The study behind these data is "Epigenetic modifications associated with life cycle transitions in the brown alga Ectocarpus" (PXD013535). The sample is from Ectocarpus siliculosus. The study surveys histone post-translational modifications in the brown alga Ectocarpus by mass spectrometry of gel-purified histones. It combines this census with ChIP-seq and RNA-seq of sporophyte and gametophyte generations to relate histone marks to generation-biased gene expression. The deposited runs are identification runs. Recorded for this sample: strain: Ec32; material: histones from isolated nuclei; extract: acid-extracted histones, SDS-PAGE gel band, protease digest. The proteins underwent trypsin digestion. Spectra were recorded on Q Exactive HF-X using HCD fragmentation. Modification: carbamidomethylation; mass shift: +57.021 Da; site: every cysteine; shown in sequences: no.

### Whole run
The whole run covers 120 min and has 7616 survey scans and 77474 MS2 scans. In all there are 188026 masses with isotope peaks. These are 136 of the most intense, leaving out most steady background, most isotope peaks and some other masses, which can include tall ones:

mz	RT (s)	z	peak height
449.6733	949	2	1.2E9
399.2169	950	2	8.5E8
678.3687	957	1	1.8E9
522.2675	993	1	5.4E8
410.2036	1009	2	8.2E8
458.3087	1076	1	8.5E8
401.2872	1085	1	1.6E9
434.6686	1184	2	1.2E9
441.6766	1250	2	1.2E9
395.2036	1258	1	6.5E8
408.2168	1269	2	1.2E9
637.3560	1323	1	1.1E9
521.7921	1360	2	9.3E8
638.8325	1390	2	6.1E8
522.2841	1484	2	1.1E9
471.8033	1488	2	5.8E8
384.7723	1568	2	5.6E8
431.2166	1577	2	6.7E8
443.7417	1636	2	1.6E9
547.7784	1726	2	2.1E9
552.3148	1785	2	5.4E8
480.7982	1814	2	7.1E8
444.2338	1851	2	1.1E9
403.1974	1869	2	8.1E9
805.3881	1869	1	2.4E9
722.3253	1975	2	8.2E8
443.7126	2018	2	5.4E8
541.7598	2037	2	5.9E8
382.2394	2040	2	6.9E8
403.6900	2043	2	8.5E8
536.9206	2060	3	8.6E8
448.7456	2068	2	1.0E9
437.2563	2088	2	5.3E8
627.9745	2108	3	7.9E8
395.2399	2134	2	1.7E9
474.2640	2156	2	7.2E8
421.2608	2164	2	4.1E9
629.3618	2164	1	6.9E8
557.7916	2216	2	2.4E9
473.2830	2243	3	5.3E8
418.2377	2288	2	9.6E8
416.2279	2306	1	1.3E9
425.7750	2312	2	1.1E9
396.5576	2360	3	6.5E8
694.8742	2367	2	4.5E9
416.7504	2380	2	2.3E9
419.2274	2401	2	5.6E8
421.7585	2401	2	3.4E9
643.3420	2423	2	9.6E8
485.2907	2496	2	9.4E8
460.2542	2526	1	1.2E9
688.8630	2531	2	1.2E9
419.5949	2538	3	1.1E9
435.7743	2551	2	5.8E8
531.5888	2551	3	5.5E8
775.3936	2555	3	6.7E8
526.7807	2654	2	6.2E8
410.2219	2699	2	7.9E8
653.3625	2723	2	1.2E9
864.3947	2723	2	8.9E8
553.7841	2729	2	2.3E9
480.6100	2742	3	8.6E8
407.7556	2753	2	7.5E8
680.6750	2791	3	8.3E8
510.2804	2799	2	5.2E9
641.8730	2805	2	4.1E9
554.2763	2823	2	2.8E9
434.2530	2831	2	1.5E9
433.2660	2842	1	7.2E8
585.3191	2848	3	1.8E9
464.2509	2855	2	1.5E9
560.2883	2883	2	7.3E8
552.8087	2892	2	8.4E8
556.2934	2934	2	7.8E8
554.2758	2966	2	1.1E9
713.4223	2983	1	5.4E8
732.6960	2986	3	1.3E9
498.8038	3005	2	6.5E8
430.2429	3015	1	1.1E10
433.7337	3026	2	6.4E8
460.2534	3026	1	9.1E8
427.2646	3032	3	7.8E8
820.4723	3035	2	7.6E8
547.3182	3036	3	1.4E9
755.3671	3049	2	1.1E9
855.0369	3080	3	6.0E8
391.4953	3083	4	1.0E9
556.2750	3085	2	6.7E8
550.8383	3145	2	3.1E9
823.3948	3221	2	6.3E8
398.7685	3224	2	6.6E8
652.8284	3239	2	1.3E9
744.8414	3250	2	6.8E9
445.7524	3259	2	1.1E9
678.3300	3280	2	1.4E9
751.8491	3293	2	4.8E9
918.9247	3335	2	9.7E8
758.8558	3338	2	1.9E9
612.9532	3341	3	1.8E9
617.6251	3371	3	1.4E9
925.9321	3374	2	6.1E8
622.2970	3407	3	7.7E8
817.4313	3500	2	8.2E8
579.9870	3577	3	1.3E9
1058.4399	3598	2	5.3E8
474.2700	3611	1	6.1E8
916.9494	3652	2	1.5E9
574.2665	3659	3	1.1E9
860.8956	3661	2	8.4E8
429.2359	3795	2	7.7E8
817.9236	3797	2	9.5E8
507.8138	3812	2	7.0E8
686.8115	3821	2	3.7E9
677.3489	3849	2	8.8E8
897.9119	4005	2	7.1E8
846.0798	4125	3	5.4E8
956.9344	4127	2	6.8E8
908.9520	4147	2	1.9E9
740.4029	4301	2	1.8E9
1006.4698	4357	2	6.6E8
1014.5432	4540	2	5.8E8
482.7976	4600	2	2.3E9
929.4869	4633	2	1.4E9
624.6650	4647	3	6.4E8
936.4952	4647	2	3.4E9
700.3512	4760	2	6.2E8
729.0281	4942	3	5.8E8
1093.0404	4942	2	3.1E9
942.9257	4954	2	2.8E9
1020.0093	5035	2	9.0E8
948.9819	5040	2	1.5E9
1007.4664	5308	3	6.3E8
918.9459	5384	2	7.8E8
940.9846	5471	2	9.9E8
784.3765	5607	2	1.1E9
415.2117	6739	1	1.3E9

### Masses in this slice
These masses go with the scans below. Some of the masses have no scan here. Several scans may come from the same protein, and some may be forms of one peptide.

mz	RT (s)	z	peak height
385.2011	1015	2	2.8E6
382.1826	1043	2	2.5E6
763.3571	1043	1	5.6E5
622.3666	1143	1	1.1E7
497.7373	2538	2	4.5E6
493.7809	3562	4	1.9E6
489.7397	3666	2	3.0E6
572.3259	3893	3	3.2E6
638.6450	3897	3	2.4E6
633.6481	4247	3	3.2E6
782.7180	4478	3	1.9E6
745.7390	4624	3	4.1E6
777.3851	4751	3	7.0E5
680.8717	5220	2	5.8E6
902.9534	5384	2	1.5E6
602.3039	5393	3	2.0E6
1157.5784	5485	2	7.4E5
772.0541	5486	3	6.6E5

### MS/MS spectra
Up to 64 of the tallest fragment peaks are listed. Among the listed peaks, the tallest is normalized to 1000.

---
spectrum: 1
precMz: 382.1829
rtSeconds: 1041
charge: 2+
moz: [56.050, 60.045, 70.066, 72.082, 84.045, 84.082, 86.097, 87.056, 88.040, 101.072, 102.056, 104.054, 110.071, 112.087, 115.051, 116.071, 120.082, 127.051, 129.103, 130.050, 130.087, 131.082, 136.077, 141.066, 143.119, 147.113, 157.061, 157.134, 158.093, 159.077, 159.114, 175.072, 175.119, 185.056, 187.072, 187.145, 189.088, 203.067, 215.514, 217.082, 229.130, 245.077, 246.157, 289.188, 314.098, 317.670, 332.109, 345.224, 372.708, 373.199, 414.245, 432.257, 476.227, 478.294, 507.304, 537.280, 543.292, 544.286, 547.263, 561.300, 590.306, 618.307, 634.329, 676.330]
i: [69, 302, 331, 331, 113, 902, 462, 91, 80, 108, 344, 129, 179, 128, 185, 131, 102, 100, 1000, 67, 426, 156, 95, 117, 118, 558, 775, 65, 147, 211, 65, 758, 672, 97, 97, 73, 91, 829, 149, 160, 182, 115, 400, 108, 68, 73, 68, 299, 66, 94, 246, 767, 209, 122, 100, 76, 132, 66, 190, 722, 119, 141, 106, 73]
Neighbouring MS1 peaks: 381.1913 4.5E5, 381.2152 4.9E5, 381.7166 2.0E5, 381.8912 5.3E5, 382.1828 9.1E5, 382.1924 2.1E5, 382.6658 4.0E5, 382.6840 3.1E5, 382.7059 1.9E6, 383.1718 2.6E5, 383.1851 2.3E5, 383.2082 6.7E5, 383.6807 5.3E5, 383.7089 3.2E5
Annotation: y1 +R = 175.119; y2 +A = 246.157; y3 +V = 345.224; y4 +S = 432.257; y5 +E = 561.300; y6 +D = 676.330; b2 +SD = 203.067; b3 +E = 332.109; y1-NH3 = 158.093; y2-NH3 = 229.130; y4-H2O = 414.245; y5-H2O = 543.292; b2-H2O = 185.056; b3-H2O = 314.098; a1 = 60.045; a2 = 175.072; imm. V = 72.082; imm. E-H2O = 84.045; imm. D = 88.040; imm. E = 102.056; imm. R-NH3 = 112.087
Plausible peptides:
1) SDESVAR | 95%
Protein: G-rich sequence factor 1 (Esi_0003_0002, D7FVS6)

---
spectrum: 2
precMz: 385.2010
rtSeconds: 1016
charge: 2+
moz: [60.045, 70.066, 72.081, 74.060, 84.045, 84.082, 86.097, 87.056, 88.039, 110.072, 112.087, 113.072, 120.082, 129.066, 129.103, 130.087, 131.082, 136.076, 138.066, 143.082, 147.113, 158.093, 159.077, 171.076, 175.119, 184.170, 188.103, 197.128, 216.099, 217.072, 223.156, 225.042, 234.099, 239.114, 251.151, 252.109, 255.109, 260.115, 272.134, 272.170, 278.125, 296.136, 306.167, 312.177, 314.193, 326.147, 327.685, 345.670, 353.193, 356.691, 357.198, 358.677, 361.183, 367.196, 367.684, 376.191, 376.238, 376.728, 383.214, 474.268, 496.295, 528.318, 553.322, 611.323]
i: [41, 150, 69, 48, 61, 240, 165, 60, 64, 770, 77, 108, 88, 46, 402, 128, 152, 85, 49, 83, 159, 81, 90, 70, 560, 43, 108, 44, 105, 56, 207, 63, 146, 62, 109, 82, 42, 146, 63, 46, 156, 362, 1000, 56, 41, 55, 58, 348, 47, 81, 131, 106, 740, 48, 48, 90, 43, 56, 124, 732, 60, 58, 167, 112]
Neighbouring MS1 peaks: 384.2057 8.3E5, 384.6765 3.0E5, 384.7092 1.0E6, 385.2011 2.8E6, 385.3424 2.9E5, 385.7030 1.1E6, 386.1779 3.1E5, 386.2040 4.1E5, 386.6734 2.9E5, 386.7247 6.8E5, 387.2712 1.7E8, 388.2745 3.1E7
Annotation: y1 +R = 175.119; y3 +GE = 361.183; y4 +I = 474.268; y5 +H = 611.323; y5^2 = 306.167; y6^2 +T = 356.691; b2 +GT = 159.077; b3 +H = 296.136; y1-NH3 = 158.093; b3-H2O = 278.125; a2 = 131.082; int(HI-CO) = 223.156; int(TH) = 239.114; int(HI) = 251.151; imm. T = 74.060; imm. E-H2O = 84.045; imm. L/I = 86.097; imm. H = 110.072; imm. R-NH3 = 112.087
Plausible peptides:
1) GTHIGER | 99%
Protein: G-rich sequence factor 1 (Esi_0003_0002, D7FVS6)

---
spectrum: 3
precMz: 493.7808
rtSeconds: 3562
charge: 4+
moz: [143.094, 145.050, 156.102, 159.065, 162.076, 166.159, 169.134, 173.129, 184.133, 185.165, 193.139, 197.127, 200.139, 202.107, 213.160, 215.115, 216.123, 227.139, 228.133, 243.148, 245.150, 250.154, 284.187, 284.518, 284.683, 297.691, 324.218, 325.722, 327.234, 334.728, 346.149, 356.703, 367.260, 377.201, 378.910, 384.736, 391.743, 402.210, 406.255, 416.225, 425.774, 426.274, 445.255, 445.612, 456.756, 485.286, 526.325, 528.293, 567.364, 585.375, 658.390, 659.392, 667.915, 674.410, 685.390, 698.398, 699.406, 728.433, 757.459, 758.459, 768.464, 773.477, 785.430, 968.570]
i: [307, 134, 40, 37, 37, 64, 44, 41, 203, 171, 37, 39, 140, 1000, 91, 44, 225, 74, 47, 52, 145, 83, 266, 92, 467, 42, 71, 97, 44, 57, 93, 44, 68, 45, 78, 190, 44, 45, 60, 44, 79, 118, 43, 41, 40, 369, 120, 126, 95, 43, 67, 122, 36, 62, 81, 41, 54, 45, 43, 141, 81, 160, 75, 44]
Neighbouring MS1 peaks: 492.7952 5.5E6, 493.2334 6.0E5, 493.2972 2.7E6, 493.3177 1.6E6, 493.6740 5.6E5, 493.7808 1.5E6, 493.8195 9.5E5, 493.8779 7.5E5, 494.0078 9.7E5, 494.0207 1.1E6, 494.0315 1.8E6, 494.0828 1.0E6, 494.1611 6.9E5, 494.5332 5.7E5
Annotation: y3^2 +FHK = 216.123; y4 +P = 528.293; y6 +GL = 698.398; y7 +S = 785.430; b9-H2O^2 = 485.286
Plausible peptides:
1) EKHPSLPVVSISGLPFHK | 60%
Protein: G-rich sequence factor 1 (Esi_0003_0002, D7FVS6), if the peptide is right

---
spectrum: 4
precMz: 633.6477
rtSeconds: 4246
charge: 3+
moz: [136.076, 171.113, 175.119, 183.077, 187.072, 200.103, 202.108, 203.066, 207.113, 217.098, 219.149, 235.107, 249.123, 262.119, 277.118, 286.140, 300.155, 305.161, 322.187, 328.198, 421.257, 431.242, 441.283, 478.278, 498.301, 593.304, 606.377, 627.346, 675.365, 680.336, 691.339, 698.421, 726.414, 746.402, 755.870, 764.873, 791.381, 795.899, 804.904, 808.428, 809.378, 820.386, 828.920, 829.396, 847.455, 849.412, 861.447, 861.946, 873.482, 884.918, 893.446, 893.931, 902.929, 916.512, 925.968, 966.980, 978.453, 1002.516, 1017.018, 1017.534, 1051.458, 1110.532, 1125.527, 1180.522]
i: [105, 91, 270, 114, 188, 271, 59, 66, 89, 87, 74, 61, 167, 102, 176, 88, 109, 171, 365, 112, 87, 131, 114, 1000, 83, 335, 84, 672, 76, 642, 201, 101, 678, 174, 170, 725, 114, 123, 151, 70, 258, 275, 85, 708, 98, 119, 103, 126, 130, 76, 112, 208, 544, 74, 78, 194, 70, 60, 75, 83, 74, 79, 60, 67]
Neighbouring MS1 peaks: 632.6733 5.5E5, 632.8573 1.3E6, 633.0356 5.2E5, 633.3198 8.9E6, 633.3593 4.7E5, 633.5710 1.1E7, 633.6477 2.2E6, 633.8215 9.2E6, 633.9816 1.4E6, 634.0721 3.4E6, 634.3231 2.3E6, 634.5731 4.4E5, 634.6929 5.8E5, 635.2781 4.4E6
Annotation: y3 +HFK = 431.242; y5 +MI = 675.365; y6 +A = 746.402; y8 +GI = 916.512; b2 +FN = 262.119
Plausible peptides:
1) FNETQFNTGIAMIHFK selected as M+1 | 65%
Protein: G-rich sequence factor 1 (Esi_0003_0002, D7FVS6), if the peptide is right

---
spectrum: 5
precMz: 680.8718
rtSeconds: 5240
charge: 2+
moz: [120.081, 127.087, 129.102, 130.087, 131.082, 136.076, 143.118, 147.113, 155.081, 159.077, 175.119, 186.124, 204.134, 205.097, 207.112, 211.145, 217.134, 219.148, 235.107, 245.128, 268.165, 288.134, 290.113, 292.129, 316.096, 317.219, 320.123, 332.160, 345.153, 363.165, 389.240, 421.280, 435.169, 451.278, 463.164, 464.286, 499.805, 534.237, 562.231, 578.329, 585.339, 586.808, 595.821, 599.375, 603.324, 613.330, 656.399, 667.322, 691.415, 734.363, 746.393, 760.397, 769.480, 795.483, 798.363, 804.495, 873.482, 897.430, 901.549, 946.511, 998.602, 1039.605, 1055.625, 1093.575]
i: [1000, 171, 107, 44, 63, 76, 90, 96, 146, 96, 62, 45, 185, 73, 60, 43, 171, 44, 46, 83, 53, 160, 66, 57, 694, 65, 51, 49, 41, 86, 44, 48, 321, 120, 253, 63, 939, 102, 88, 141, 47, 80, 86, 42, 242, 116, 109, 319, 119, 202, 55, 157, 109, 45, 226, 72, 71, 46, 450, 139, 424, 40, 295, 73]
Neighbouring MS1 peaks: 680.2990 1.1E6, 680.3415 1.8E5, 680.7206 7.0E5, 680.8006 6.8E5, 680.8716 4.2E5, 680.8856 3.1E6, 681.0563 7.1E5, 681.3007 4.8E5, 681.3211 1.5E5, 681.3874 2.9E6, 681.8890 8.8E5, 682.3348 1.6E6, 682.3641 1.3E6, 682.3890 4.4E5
Annotation: y1 +K = 147.113; y3 +EI = 389.240; y6 +LED = 746.393; y8 +SL = 946.511; y9 +F = 1093.575; y10^2 +P = 595.821; b3 +GLP = 268.165; y1-H2O = 129.102; y1-NH3 = 130.087; y10-H2O^2 = 586.808; a2 = 143.118; imm. F = 120.081
Plausible peptides:
1) GLPFSLLEDEIK | 99%
Protein: G-rich sequence factor 1 (Esi_0003_0002, D7FVS6)
Further peaks fit a co-eluting peptide: ASFGPPLINFLGK, charge 2, m/z 680.89; its peaks: b2 = 159.077; y2 = 204.134; y3 = 317.219; b4 = 363.165; y4 = 464.286; y5 = 578.329; y6 = 691.415; y7 = 804.495; y8 = 901.549; y9 = 998.602; y10 = 1055.625

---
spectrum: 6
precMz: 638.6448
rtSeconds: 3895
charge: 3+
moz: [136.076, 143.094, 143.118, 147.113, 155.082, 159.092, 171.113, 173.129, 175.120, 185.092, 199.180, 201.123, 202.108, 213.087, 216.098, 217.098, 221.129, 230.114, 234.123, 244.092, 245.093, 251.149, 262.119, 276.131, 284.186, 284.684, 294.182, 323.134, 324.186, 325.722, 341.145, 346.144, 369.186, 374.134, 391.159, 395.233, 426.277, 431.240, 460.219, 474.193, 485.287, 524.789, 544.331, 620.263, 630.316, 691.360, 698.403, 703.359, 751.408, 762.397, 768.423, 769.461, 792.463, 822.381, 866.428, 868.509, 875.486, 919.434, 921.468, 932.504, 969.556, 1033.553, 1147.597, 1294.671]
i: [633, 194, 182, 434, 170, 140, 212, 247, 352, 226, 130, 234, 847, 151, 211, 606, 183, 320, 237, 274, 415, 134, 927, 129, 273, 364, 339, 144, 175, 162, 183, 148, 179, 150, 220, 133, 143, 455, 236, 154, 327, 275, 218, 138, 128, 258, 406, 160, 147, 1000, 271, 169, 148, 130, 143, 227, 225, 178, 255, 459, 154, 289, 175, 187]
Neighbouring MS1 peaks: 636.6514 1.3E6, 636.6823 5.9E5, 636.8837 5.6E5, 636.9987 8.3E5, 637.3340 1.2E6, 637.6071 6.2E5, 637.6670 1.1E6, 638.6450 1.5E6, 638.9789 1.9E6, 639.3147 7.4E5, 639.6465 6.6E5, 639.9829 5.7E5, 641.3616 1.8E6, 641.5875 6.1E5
Annotation: y1 +K = 147.113; y2 +F = 294.182; y3 +H = 431.240; y4 +I = 544.331; y5 +M[Oxidation] = 691.360; y6 +A = 762.397; y7 +I = 875.486; y8 +G = 932.504; y9 +T = 1033.553; y10 +N = 1147.597; y11 +F = 1294.671; b2 +FN = 262.119; b3 +E = 391.159; b5 +TQ = 620.263; y6-CH4SO = 698.403; y8-CH4SO = 868.509; y9-CH4SO = 969.556; y12-NH3^2 = 703.359; b2-NH3 = 245.093; b3-NH3 = 374.134; a2 = 234.123
Plausible peptides:
1) FNETQFNTGIAM[Oxidation]IHFK | 99%
Protein: G-rich sequence factor 1 (Esi_0003_0002, D7FVS6)

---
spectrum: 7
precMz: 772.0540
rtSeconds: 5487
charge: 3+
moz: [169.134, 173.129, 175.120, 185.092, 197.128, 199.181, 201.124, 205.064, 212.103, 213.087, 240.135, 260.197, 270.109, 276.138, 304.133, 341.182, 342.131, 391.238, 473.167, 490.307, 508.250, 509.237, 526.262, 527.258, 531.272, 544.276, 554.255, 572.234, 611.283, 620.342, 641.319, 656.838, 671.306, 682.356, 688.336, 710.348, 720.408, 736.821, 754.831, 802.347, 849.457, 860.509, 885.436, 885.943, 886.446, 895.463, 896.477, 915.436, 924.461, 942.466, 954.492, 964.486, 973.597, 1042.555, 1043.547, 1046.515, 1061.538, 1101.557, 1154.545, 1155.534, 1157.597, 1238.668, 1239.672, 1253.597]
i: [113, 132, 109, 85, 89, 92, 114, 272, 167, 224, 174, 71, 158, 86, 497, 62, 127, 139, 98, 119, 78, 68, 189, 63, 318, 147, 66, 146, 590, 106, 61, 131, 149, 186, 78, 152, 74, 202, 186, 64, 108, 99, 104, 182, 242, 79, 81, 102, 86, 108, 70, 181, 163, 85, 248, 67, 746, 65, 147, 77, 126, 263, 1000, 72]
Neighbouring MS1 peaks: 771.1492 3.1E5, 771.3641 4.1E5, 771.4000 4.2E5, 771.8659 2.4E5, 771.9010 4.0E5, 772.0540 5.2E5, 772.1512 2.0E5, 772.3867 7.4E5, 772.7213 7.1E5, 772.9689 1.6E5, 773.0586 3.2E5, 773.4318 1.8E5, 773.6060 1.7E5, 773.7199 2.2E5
Annotation: y2 +LK = 260.197; y3 +M = 391.238; y4 +V = 490.307; y6 +MV = 720.408; y7 +E = 849.457; y8 +D = 964.486; y9 +P = 1061.538; y9^2 = 531.272; y16^2 = 885.943; b6 = 544.276; b7 +P = 641.319; b9 +PF = 885.436; b10 +G = 942.466; b12 +PD = 1154.545; b13 +V = 1253.597; b6-H2O = 526.262; b10-H2O = 924.461; int(GPD) = 270.109; int(PDE) = 342.131; int(PDEM) = 473.167; int(PDEMV) = 572.234; int(PPFGPD) = 611.283; int(PDEMVV) = 671.306; y16^2 M+1 = 886.446
Plausible peptides:
1) LGTGSQPPFGPDVPDEMVVMLK | 99%
Protein: G-rich sequence factor 1 (Esi_0003_0002, D7FVS6)

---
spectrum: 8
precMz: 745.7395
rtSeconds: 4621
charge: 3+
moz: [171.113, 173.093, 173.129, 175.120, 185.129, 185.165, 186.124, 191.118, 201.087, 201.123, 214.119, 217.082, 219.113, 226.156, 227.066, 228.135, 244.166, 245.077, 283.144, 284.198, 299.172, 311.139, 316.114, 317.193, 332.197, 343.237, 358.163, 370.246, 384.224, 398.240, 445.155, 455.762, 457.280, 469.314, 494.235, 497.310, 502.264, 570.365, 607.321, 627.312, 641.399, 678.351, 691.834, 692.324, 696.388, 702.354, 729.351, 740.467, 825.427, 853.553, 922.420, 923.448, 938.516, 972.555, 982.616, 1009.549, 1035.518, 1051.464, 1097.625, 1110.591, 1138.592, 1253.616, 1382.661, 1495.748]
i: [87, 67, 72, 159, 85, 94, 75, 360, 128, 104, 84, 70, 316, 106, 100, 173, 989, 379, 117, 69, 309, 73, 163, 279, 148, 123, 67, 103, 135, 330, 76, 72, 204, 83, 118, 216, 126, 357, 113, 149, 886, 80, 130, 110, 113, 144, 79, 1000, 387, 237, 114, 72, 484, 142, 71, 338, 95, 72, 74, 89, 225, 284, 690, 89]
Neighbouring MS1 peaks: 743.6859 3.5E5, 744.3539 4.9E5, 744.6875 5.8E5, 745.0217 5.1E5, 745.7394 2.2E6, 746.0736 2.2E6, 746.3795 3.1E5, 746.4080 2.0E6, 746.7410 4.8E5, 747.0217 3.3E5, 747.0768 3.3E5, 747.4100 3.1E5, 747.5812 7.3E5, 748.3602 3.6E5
Annotation: y2 +PK = 244.166; y3 +V = 343.237; y4 +N = 457.280; y5 +I = 570.365; y6 +A = 641.399; y7 +V = 740.467; y8 +I = 853.553; y10 +DE = 1097.625; b2 +AF = 219.113; b3 +I = 332.197; b6 +LNH = 696.388; b7 +E = 825.427; b8 +I = 938.516; b9 +A = 1009.549; b10 +E = 1138.592; b11 +D = 1253.616; b11^2 = 627.312; b12 +E = 1382.661; b12^2 = 691.834; b13 +I = 1495.748; y2-H2O = 226.156; a2 = 191.118; a10 = 1110.591; int(VA) = 171.113; int(AE-CO) = 173.093; int(IA) = 185.129; int(NV-CO) = 186.124; int(AE) = 201.087; int(NV) = 214.119; int(ED-CO) = 217.082; int(ED-H2O) = 227.066; int(LN) = 228.135; int(ED) = 245.077; int(IVA) = 284.198; int(AIN) = 299.172; int(AED) = 316.114; int(DEI) = 358.163; int(VAIN) = 398.240; int(AEDE) = 445.155; int(LNHE) = 494.235
Plausible peptides:
1) AFILNHEIAEDEIVAINVPK | 99%
Protein: G-rich sequence factor 1 (Esi_0003_0002, D7FVS6)

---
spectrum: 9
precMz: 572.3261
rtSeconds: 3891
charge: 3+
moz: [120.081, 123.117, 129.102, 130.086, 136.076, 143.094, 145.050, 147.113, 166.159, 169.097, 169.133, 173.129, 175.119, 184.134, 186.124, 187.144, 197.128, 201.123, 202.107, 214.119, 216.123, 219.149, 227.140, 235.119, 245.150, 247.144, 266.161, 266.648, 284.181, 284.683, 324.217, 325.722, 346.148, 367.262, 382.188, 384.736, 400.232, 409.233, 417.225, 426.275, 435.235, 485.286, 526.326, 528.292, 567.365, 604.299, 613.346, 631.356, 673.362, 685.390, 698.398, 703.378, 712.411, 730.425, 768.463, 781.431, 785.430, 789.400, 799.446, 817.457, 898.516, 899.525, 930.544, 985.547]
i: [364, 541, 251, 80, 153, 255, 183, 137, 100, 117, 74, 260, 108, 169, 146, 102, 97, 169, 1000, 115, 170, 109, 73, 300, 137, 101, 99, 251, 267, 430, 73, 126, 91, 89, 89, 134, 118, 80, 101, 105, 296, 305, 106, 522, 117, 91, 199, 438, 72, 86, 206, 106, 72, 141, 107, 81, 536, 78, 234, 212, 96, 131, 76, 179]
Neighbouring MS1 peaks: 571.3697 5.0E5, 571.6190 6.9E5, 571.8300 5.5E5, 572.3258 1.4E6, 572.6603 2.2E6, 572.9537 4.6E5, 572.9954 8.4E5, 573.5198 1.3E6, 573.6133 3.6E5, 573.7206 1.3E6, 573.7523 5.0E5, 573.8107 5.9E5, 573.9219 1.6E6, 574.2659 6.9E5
Annotation: y1 +K = 147.113; y3^2 +FH = 216.123; y4 +P = 528.292; y6 +GL = 698.398; y7 +S = 785.430; y8 +I = 898.516; y9 +S = 985.547; b2 +HP = 235.119; b4 +SL = 435.235; b5^2 +P = 266.648; b6 +V = 631.356; b7 +V = 730.425; b8 +S = 817.457; b8^2 = 409.233; b9 +I = 930.544; y1-H2O = 129.102; y1-NH3 = 130.086; y2-H2O = 266.161; b4-H2O = 417.225; b6-H2O = 613.346; b7-H2O = 712.411; b8-H2O = 799.446; int(PV-CO) = 169.133; int(SL-CO) = 173.129; int(PV) = 197.128; int(SL) = 201.123; int(PFH) = 382.188; imm. F = 120.081
Plausible peptides:
1) HPSLPVVSISGLPFHK | 99%
Protein: G-rich sequence factor 1 (Esi_0003_0002, D7FVS6)

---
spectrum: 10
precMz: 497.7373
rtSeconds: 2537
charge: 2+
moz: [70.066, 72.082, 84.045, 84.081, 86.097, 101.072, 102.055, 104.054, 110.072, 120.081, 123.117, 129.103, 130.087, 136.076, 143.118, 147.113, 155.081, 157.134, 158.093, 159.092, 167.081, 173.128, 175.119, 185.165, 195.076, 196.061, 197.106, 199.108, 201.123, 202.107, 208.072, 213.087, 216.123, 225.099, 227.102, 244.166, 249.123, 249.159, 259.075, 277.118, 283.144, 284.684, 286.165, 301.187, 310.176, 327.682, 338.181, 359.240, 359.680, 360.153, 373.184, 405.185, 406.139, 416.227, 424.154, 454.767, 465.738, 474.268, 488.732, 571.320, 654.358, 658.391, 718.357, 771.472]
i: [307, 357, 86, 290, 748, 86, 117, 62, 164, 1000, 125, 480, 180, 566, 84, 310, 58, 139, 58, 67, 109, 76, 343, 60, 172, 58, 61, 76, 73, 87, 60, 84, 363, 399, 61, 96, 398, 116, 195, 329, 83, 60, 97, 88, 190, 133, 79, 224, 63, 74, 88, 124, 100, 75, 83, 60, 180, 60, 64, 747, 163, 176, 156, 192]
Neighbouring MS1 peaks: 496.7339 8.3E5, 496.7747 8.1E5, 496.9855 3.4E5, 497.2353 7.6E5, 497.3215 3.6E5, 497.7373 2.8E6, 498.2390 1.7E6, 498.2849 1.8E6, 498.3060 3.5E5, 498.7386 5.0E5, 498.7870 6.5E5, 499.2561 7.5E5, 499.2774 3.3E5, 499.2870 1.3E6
Annotation: y1 +R = 175.119; y3 +LA = 359.240; y4 +D = 474.268; y5 +P = 571.320; y5^2 = 286.165; y6 +M[Oxidation] = 718.357; y6^2 = 359.680; b2 +FE = 277.118; b3 +M[Oxidation] = 424.154; y1-NH3 = 158.093; y6-CH4SO = 654.358; y6-CH4SO^2 = 327.682; b3-CH4SO = 360.153; b3-H2O = 406.139; a2 = 249.123; precursor-CH4SO^2 = 465.738; precursor-H2O^2 = 488.732; int(PD) = 213.087; imm. P = 70.066; imm. E-H2O = 84.045; imm. L/I = 86.097; imm. E = 102.055; imm. M = 104.054; imm. F = 120.081
Plausible peptides:
1) FEM[Oxidation]PDLAR | 99%
Protein: G-rich sequence factor 1 (Esi_0003_0002, D7FVS6)

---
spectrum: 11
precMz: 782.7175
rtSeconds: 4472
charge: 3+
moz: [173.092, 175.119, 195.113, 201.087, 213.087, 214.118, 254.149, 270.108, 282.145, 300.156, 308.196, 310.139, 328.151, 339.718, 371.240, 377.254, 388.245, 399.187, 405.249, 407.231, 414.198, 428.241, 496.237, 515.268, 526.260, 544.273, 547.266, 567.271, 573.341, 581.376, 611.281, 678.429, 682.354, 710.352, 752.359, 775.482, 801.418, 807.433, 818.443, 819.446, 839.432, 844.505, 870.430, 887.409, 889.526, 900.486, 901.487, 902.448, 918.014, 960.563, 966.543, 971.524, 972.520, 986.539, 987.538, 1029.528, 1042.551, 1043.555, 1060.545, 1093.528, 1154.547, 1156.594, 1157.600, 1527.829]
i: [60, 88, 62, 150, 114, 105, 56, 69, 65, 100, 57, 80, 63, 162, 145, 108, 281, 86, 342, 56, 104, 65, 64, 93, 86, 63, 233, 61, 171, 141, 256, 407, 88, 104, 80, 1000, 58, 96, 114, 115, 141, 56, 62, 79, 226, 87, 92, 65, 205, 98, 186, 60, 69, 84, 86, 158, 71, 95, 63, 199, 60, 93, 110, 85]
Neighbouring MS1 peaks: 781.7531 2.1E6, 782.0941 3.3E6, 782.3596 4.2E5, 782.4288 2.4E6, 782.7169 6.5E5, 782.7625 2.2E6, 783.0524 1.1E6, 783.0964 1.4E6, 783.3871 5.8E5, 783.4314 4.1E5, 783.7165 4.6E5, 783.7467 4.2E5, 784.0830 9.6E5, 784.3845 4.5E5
Compared with scan 7, this peptide measures about 31.99 Da heavier. The peaks in common include that scan's b6 and b12. Moved by the same mass, divided by the ion's charge: scan 7's y9 to 1093.528, y9^2 to 547.266.
Annotation: y3 +M[Oxidation]LK = 407.231; y9 = 1093.528; y9^2 = 547.266; b6 = 544.273; b12 = 1154.547; y9-CH4SO = 1029.528; y9-CH4SO^2 = 515.268; b3-H2O = 254.149; b6-H2O = 526.260
Plausible peptides:
1) LGTGSQPPFGPDVPDEM[Oxidation]VVM[Oxidation]LK | 60%
Protein: G-rich sequence factor 1 (Esi_0003_0002, D7FVS6), if the peptide is right
Further peaks fit a co-eluting peptide: EAVNPPPIPAPTEAANPPPIPVR, charge 3, m/z 782.09; its peaks: y1 = 175.119; b2 = 201.087; b3 = 300.156; y3 = 371.240; b4 = 414.198; y5 = 581.376; y6 = 678.429; y7 = 775.482; b8 = 818.443; y8 = 889.526; y9 = 960.563

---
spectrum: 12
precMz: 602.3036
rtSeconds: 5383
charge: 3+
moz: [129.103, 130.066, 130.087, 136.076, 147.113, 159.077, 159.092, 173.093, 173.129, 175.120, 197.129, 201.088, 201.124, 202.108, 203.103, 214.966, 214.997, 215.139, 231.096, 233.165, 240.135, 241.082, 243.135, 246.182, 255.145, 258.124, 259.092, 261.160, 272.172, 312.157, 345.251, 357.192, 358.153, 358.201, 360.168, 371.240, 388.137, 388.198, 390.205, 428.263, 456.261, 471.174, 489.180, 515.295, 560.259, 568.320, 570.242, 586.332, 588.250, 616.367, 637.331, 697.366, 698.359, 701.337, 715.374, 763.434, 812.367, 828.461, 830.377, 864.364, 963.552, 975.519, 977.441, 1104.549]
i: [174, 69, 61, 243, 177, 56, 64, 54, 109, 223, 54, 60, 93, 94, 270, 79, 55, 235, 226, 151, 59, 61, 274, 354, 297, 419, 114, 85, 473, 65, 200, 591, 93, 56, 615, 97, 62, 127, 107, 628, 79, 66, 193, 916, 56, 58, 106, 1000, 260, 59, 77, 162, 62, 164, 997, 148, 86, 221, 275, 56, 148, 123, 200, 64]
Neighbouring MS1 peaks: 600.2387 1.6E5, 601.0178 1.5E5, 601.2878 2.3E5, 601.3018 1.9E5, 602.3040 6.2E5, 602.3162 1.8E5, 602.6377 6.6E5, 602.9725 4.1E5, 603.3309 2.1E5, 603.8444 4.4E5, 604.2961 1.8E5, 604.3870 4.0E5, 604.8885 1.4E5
Annotation: y1 +R = 175.120; y2 +P = 272.172; y3 +V = 371.240; y4 +G = 428.263; y5 +S = 515.295; y6 +A = 586.332; y7 +E = 715.374; y8 +L = 828.461; y9 +F = 975.519; y10 +E = 1104.549; b2 +TE = 231.096; b4 +EE = 489.180; b5 +V = 588.250; b6 +I = 701.337; b7 +E = 830.377; b8 +F = 977.441; y2-NH3 = 255.145; y6-H2O = 568.320; y7-H2O = 697.366; y7-NH3 = 698.359; b4-H2O = 471.174; b5-H2O = 570.242; b7-H2O = 812.367; a2 = 203.103; a5 = 560.259; int(AS) = 159.077; int(EA-CO) = 173.093; int(VP) = 197.129; int(EA) = 201.088; int(IE-CO) = 215.139; int(FL-CO) = 233.165; int(EE-H2O) = 241.082; int(IE) = 243.135; int(EE) = 259.092; int(FL) = 261.160; int(EEE) = 388.137; int(IEF) = 390.205
Plausible peptides:
1) TEEEVIEFLEASGVPR | 99%
Protein: G-rich sequence factor 1 (Esi_0003_0002, D7FVS6)

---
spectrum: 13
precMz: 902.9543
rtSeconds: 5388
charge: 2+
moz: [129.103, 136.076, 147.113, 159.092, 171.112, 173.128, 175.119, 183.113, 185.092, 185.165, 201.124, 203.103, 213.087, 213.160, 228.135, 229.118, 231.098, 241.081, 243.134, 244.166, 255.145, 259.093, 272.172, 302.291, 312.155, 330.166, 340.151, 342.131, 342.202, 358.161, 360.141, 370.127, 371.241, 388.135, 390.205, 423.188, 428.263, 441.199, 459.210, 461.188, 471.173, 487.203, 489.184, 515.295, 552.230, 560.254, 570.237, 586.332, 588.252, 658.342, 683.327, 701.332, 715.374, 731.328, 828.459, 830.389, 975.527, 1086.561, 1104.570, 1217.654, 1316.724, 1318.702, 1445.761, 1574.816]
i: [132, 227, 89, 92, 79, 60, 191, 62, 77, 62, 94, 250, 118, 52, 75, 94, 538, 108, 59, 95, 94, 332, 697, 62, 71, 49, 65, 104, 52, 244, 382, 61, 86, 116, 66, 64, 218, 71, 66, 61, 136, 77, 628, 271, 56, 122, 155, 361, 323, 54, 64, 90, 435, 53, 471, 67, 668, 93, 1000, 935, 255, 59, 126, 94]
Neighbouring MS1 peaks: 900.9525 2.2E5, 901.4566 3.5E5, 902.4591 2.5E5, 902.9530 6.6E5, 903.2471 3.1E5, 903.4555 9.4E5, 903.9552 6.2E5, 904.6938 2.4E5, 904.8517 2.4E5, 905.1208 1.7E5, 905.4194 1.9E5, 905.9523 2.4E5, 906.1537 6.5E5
The same neutral mass as scan 12, at another charge and at about the same time. Shared peaks include that scan's y3, y4, y5, y6, y7, y8, y9 and y10.
Annotation: y1 +R = 175.119; y2 +P = 272.172; y3 +V = 371.241; y4 +G = 428.263; y5 +S = 515.295; y6 +A = 586.332; y7 +E = 715.374; y8 +L = 828.459; y9 +F = 975.527; y10 +E = 1104.570; y11 +I = 1217.654; y12 +V = 1316.724; y13 +E = 1445.761; y14 +E = 1574.816; b2 +TE = 231.098; b3 +E = 360.141; b4 +E = 489.184; b5 +V = 588.252; b6 +I = 701.332; y2-NH3 = 255.145; y10-H2O = 1086.561; b2-H2O = 213.087; b3-H2O = 342.131; b4-H2O = 471.173; b5-H2O = 570.237; b6-H2O = 683.327; a2 = 203.103; a4 = 461.188; a5 = 560.254; int(VI-CO) = 185.165; int(EV-CO) = 201.124; int(VI) = 213.160; int(EV) = 229.118; int(EE-H2O) = 241.081; int(IE) = 243.134; int(EE) = 259.093; int(EEV-H2O) = 340.151; int(EVI) = 342.202; int(EEV) = 358.161; int(EEE-H2O) = 370.127; int(EEE) = 388.135; int(IEF) = 390.205; int(EEEV) = 487.203
Plausible peptides:
1) TEEEVIEFLEASGVPR | 99%
Protein: G-rich sequence factor 1 (Esi_0003_0002, D7FVS6)

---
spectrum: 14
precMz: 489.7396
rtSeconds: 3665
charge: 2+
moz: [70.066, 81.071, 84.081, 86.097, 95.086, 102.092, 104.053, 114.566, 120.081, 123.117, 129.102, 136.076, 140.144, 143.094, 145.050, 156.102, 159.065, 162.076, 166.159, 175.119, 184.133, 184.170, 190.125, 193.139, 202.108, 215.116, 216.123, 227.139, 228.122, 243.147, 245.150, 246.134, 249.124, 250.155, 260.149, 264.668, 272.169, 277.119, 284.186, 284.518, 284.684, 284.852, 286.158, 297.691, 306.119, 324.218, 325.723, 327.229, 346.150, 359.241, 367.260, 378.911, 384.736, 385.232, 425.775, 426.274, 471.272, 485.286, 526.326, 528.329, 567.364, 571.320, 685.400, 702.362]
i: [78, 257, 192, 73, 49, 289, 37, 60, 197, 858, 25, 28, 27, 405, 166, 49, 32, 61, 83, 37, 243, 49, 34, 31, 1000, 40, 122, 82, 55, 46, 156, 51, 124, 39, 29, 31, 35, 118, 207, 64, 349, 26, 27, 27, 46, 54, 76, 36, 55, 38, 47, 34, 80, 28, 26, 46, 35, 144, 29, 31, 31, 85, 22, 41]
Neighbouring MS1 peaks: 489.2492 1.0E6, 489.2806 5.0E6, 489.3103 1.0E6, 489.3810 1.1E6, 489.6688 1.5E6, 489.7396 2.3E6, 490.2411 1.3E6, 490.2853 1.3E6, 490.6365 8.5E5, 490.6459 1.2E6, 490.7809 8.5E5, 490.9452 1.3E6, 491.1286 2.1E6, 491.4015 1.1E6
Relative to scan 10, the neutral mass is about 16.00 Da lighter. Recurring here: scan 10's b2, y1, y3 and y5. Shifted by that mass: that scan's y6 to 702.362.
Annotation: y1 +R = 175.119; y3 +LA = 359.241; y5 +PD = 571.320; y6 +M = 702.362; b2 +FE = 277.119; a2 = 249.124; imm. P = 70.066; imm. L/I = 86.097; imm. M = 104.053; imm. F = 120.081
Plausible peptides:
1) FEMPDLAR | 90%
Protein: G-rich sequence factor 1 (Esi_0003_0002, D7FVS6)

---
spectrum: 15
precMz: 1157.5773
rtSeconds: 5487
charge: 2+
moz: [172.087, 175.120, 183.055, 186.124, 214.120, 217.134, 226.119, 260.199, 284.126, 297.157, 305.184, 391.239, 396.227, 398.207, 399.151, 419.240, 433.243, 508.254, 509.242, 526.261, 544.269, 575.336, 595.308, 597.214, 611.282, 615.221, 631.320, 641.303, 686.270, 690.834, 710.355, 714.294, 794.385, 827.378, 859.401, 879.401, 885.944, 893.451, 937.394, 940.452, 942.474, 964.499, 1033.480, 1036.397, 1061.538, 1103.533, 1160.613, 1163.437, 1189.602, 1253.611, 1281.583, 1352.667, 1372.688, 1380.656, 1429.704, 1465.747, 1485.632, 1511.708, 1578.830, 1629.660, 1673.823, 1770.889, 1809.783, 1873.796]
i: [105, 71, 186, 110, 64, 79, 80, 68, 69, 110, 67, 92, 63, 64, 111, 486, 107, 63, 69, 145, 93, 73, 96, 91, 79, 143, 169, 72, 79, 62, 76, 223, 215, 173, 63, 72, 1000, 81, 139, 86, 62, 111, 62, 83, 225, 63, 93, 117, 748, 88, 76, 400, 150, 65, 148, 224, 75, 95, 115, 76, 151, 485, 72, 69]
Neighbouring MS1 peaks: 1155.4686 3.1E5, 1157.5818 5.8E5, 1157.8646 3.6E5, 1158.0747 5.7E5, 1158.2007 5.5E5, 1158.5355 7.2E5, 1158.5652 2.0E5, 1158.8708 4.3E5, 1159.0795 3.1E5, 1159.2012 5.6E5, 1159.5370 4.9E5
Same neutral mass as scan 7, at another charge and at about the same time. Recurring here: that scan's b6, b10, b13, y2, y3, y8, y9 and y16^2.
Annotation: y2 +LK = 260.199; y3 +M = 391.239; y8 = 964.499; y9 +P = 1061.538; y10 +V = 1160.613; y12 +PD = 1372.688; y13 +G = 1429.704; y15 +PF = 1673.823; y16 +P = 1770.889; y16^2 = 885.944; b6 = 544.269; b10 = 942.474; b13 +PDV = 1253.611; b5-H2O = 398.207; b6-H2O = 526.261; int(PPFGPD) = 611.282
Plausible peptides:
1) LGTGSQPPFGPDVPDEMVVMLK | 90%
Protein: G-rich sequence factor 1 (Esi_0003_0002, D7FVS6)

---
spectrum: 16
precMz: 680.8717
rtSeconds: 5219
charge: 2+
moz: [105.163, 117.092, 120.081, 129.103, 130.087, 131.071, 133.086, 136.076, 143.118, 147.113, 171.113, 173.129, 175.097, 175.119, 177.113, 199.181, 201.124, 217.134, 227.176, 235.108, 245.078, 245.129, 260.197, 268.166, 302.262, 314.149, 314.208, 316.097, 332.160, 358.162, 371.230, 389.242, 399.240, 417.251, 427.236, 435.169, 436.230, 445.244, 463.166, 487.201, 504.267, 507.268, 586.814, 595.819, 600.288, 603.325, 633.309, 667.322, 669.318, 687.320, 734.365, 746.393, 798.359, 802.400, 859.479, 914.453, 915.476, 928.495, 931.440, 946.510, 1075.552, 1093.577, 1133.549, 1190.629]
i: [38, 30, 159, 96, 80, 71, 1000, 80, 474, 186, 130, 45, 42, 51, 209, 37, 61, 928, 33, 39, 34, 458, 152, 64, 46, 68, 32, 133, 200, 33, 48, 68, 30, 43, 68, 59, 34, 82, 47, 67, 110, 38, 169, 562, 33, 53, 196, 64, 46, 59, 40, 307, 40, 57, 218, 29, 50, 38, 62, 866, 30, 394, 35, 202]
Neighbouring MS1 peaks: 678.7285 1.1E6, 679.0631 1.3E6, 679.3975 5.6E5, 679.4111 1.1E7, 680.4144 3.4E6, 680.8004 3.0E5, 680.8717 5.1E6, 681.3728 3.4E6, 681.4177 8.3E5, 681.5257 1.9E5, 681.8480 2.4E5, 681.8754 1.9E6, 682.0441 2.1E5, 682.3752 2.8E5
The same precursor as scan 5 and at about the same time. The peaks in common include that scan's b3, y1, y3, y6, y8, y9 and y10^2.
Annotation: y1 +K = 147.113; y2 +I = 260.197; y3 +E = 389.242; y4 +D = 504.267; y5 +E = 633.309; y6 +L = 746.393; y7 +L = 859.479; y8 +S = 946.510; y9 +F = 1093.577; y10 +P = 1190.629; y10^2 = 595.819; b2 +GL = 171.113; b3 +P = 268.166; y1-H2O = 129.103; y1-NH3 = 130.087; y3-H2O = 371.230; y8-H2O = 928.495; y10-H2O^2 = 586.814; a2 = 143.118; int(SL-CO) = 173.129; int(LL-CO) = 199.181; int(SL) = 201.124; int(PF-CO) = 217.134; int(LL) = 227.176; int(FS) = 235.108; int(ED) = 245.078; int(PF) = 245.129; int(PFS-H2O) = 314.149; int(SLL) = 314.208; int(PFS) = 332.160; int(LED) = 358.162; int(LPFS) = 445.244; int(LEDE) = 487.201; imm. F = 120.081
Plausible peptides:
1) GLPFSLLEDEIK | 99%
Protein: G-rich sequence factor 1 (Esi_0003_0002, D7FVS6)

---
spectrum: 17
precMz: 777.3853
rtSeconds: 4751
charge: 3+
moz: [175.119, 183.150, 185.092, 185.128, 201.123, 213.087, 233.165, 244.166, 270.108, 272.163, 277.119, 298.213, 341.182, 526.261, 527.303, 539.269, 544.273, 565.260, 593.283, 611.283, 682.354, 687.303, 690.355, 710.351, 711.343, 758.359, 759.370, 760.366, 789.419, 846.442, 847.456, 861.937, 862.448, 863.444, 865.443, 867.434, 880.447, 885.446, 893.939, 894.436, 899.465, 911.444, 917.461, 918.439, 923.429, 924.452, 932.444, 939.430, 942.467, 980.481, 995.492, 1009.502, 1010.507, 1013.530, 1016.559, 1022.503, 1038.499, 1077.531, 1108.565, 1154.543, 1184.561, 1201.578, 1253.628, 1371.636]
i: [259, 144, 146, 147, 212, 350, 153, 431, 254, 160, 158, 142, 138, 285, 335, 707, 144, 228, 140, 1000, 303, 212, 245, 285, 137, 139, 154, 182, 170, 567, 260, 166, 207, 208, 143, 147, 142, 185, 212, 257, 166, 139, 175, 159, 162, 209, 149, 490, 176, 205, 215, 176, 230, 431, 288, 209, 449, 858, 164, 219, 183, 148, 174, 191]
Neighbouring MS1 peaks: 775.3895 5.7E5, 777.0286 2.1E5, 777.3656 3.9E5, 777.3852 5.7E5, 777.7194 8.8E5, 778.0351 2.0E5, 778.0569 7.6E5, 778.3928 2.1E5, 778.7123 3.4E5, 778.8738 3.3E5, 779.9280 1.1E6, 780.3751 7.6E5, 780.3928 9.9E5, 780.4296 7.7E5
Compared with scan 7, this peptide measures about 15.99 Da heavier. The peaks in common include scan 7's b6, b9, b10 and b12. Moved by the same mass, divided by the ion's charge: that scan's y7 to 865.443, y8 to 980.481, y9 to 1077.531, y9^2 to 539.269, y16^2 to 893.939.
Annotation: y7 = 865.443; y8 +D = 980.481; y9 +P = 1077.531; y9^2 = 539.269; y16^2 = 893.939; b3 +LGT = 272.163; b6 +GSQ = 544.273; b9 +PPF = 885.446; b10 +G = 942.467; b12 +PD = 1154.543; b13 +V = 1253.628; y9-CH4SO = 1013.530; y12-NH3 = 1371.636; y16-CH4SO^2 = 861.937; b6-H2O = 526.261; b9-H2O = 867.434; b10-H2O = 924.452; b11-NH3 = 1022.503; a3 = 244.166; int(GPD) = 270.108; int(PPFGPD) = 611.283; y16^2 M+1 = 894.436
Plausible peptides:
1) LGTGSQPPFGPDVPDEMVVM[Oxidation]LK | 50%
2) LGTGSQPPFGPDVPDEM[Oxidation]VVMLK | 40%
Too few site-determining ions to place the modification firmly.
Protein: G-rich sequence factor 1 (Esi_0003_0002, D7FVS6)

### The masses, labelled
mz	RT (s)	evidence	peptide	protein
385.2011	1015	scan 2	GTHIGER	G-rich sequence factor 1 (D7FVS6)
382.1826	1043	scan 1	SDESVAR	G-rich sequence factor 1 (D7FVS6)
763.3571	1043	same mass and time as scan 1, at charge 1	SDESVAR	G-rich sequence factor 1 (D7FVS6)
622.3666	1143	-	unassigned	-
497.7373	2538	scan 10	FEM[Oxidation]PDLAR	G-rich sequence factor 1 (D7FVS6)
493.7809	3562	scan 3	EKHPSLPVVSISGLPFHK (uncertain)	G-rich sequence factor 1 (D7FVS6), if the peptide is right
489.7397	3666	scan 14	FEMPDLAR	G-rich sequence factor 1 (D7FVS6)
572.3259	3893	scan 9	HPSLPVVSISGLPFHK	G-rich sequence factor 1 (D7FVS6)
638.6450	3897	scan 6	FNETQFNTGIAM[Oxidation]IHFK	G-rich sequence factor 1 (D7FVS6)
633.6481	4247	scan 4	FNETQFNTGIAMIHFK selected as M+1 (uncertain)	G-rich sequence factor 1 (D7FVS6), if the peptide is right
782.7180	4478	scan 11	LGTGSQPPFGPDVPDEM[Oxidation]VVM[Oxidation]LK (uncertain)	G-rich sequence factor 1 (D7FVS6), if the peptide is right
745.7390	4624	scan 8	AFILNHEIAEDEIVAINVPK	G-rich sequence factor 1 (D7FVS6)
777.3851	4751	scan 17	LGTGSQPPFGPDVPDEMVVM[Oxidation]LK (site uncertain)	G-rich sequence factor 1 (D7FVS6)
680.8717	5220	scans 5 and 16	GLPFSLLEDEIK	G-rich sequence factor 1 (D7FVS6)
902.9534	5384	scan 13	TEEEVIEFLEASGVPR	G-rich sequence factor 1 (D7FVS6)
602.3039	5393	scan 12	TEEEVIEFLEASGVPR	G-rich sequence factor 1 (D7FVS6)
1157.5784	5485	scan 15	LGTGSQPPFGPDVPDEMVVMLK	G-rich sequence factor 1 (D7FVS6)
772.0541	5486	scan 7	LGTGSQPPFGPDVPDEMVVMLK	G-rich sequence factor 1 (D7FVS6)

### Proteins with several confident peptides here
- Scans 1, 2, 5, 6, 7, 8, 9, 10, 12, 13, 14, 15, 16 and 17: 9 peptides of G-rich sequence factor 1 (Esi_0003_0002, D7FVS6). These scans cover residues 256-263, 294-370, 376-382 and 420-451 of its 503 residues. Scans 3, 4 and 11 may belong here too.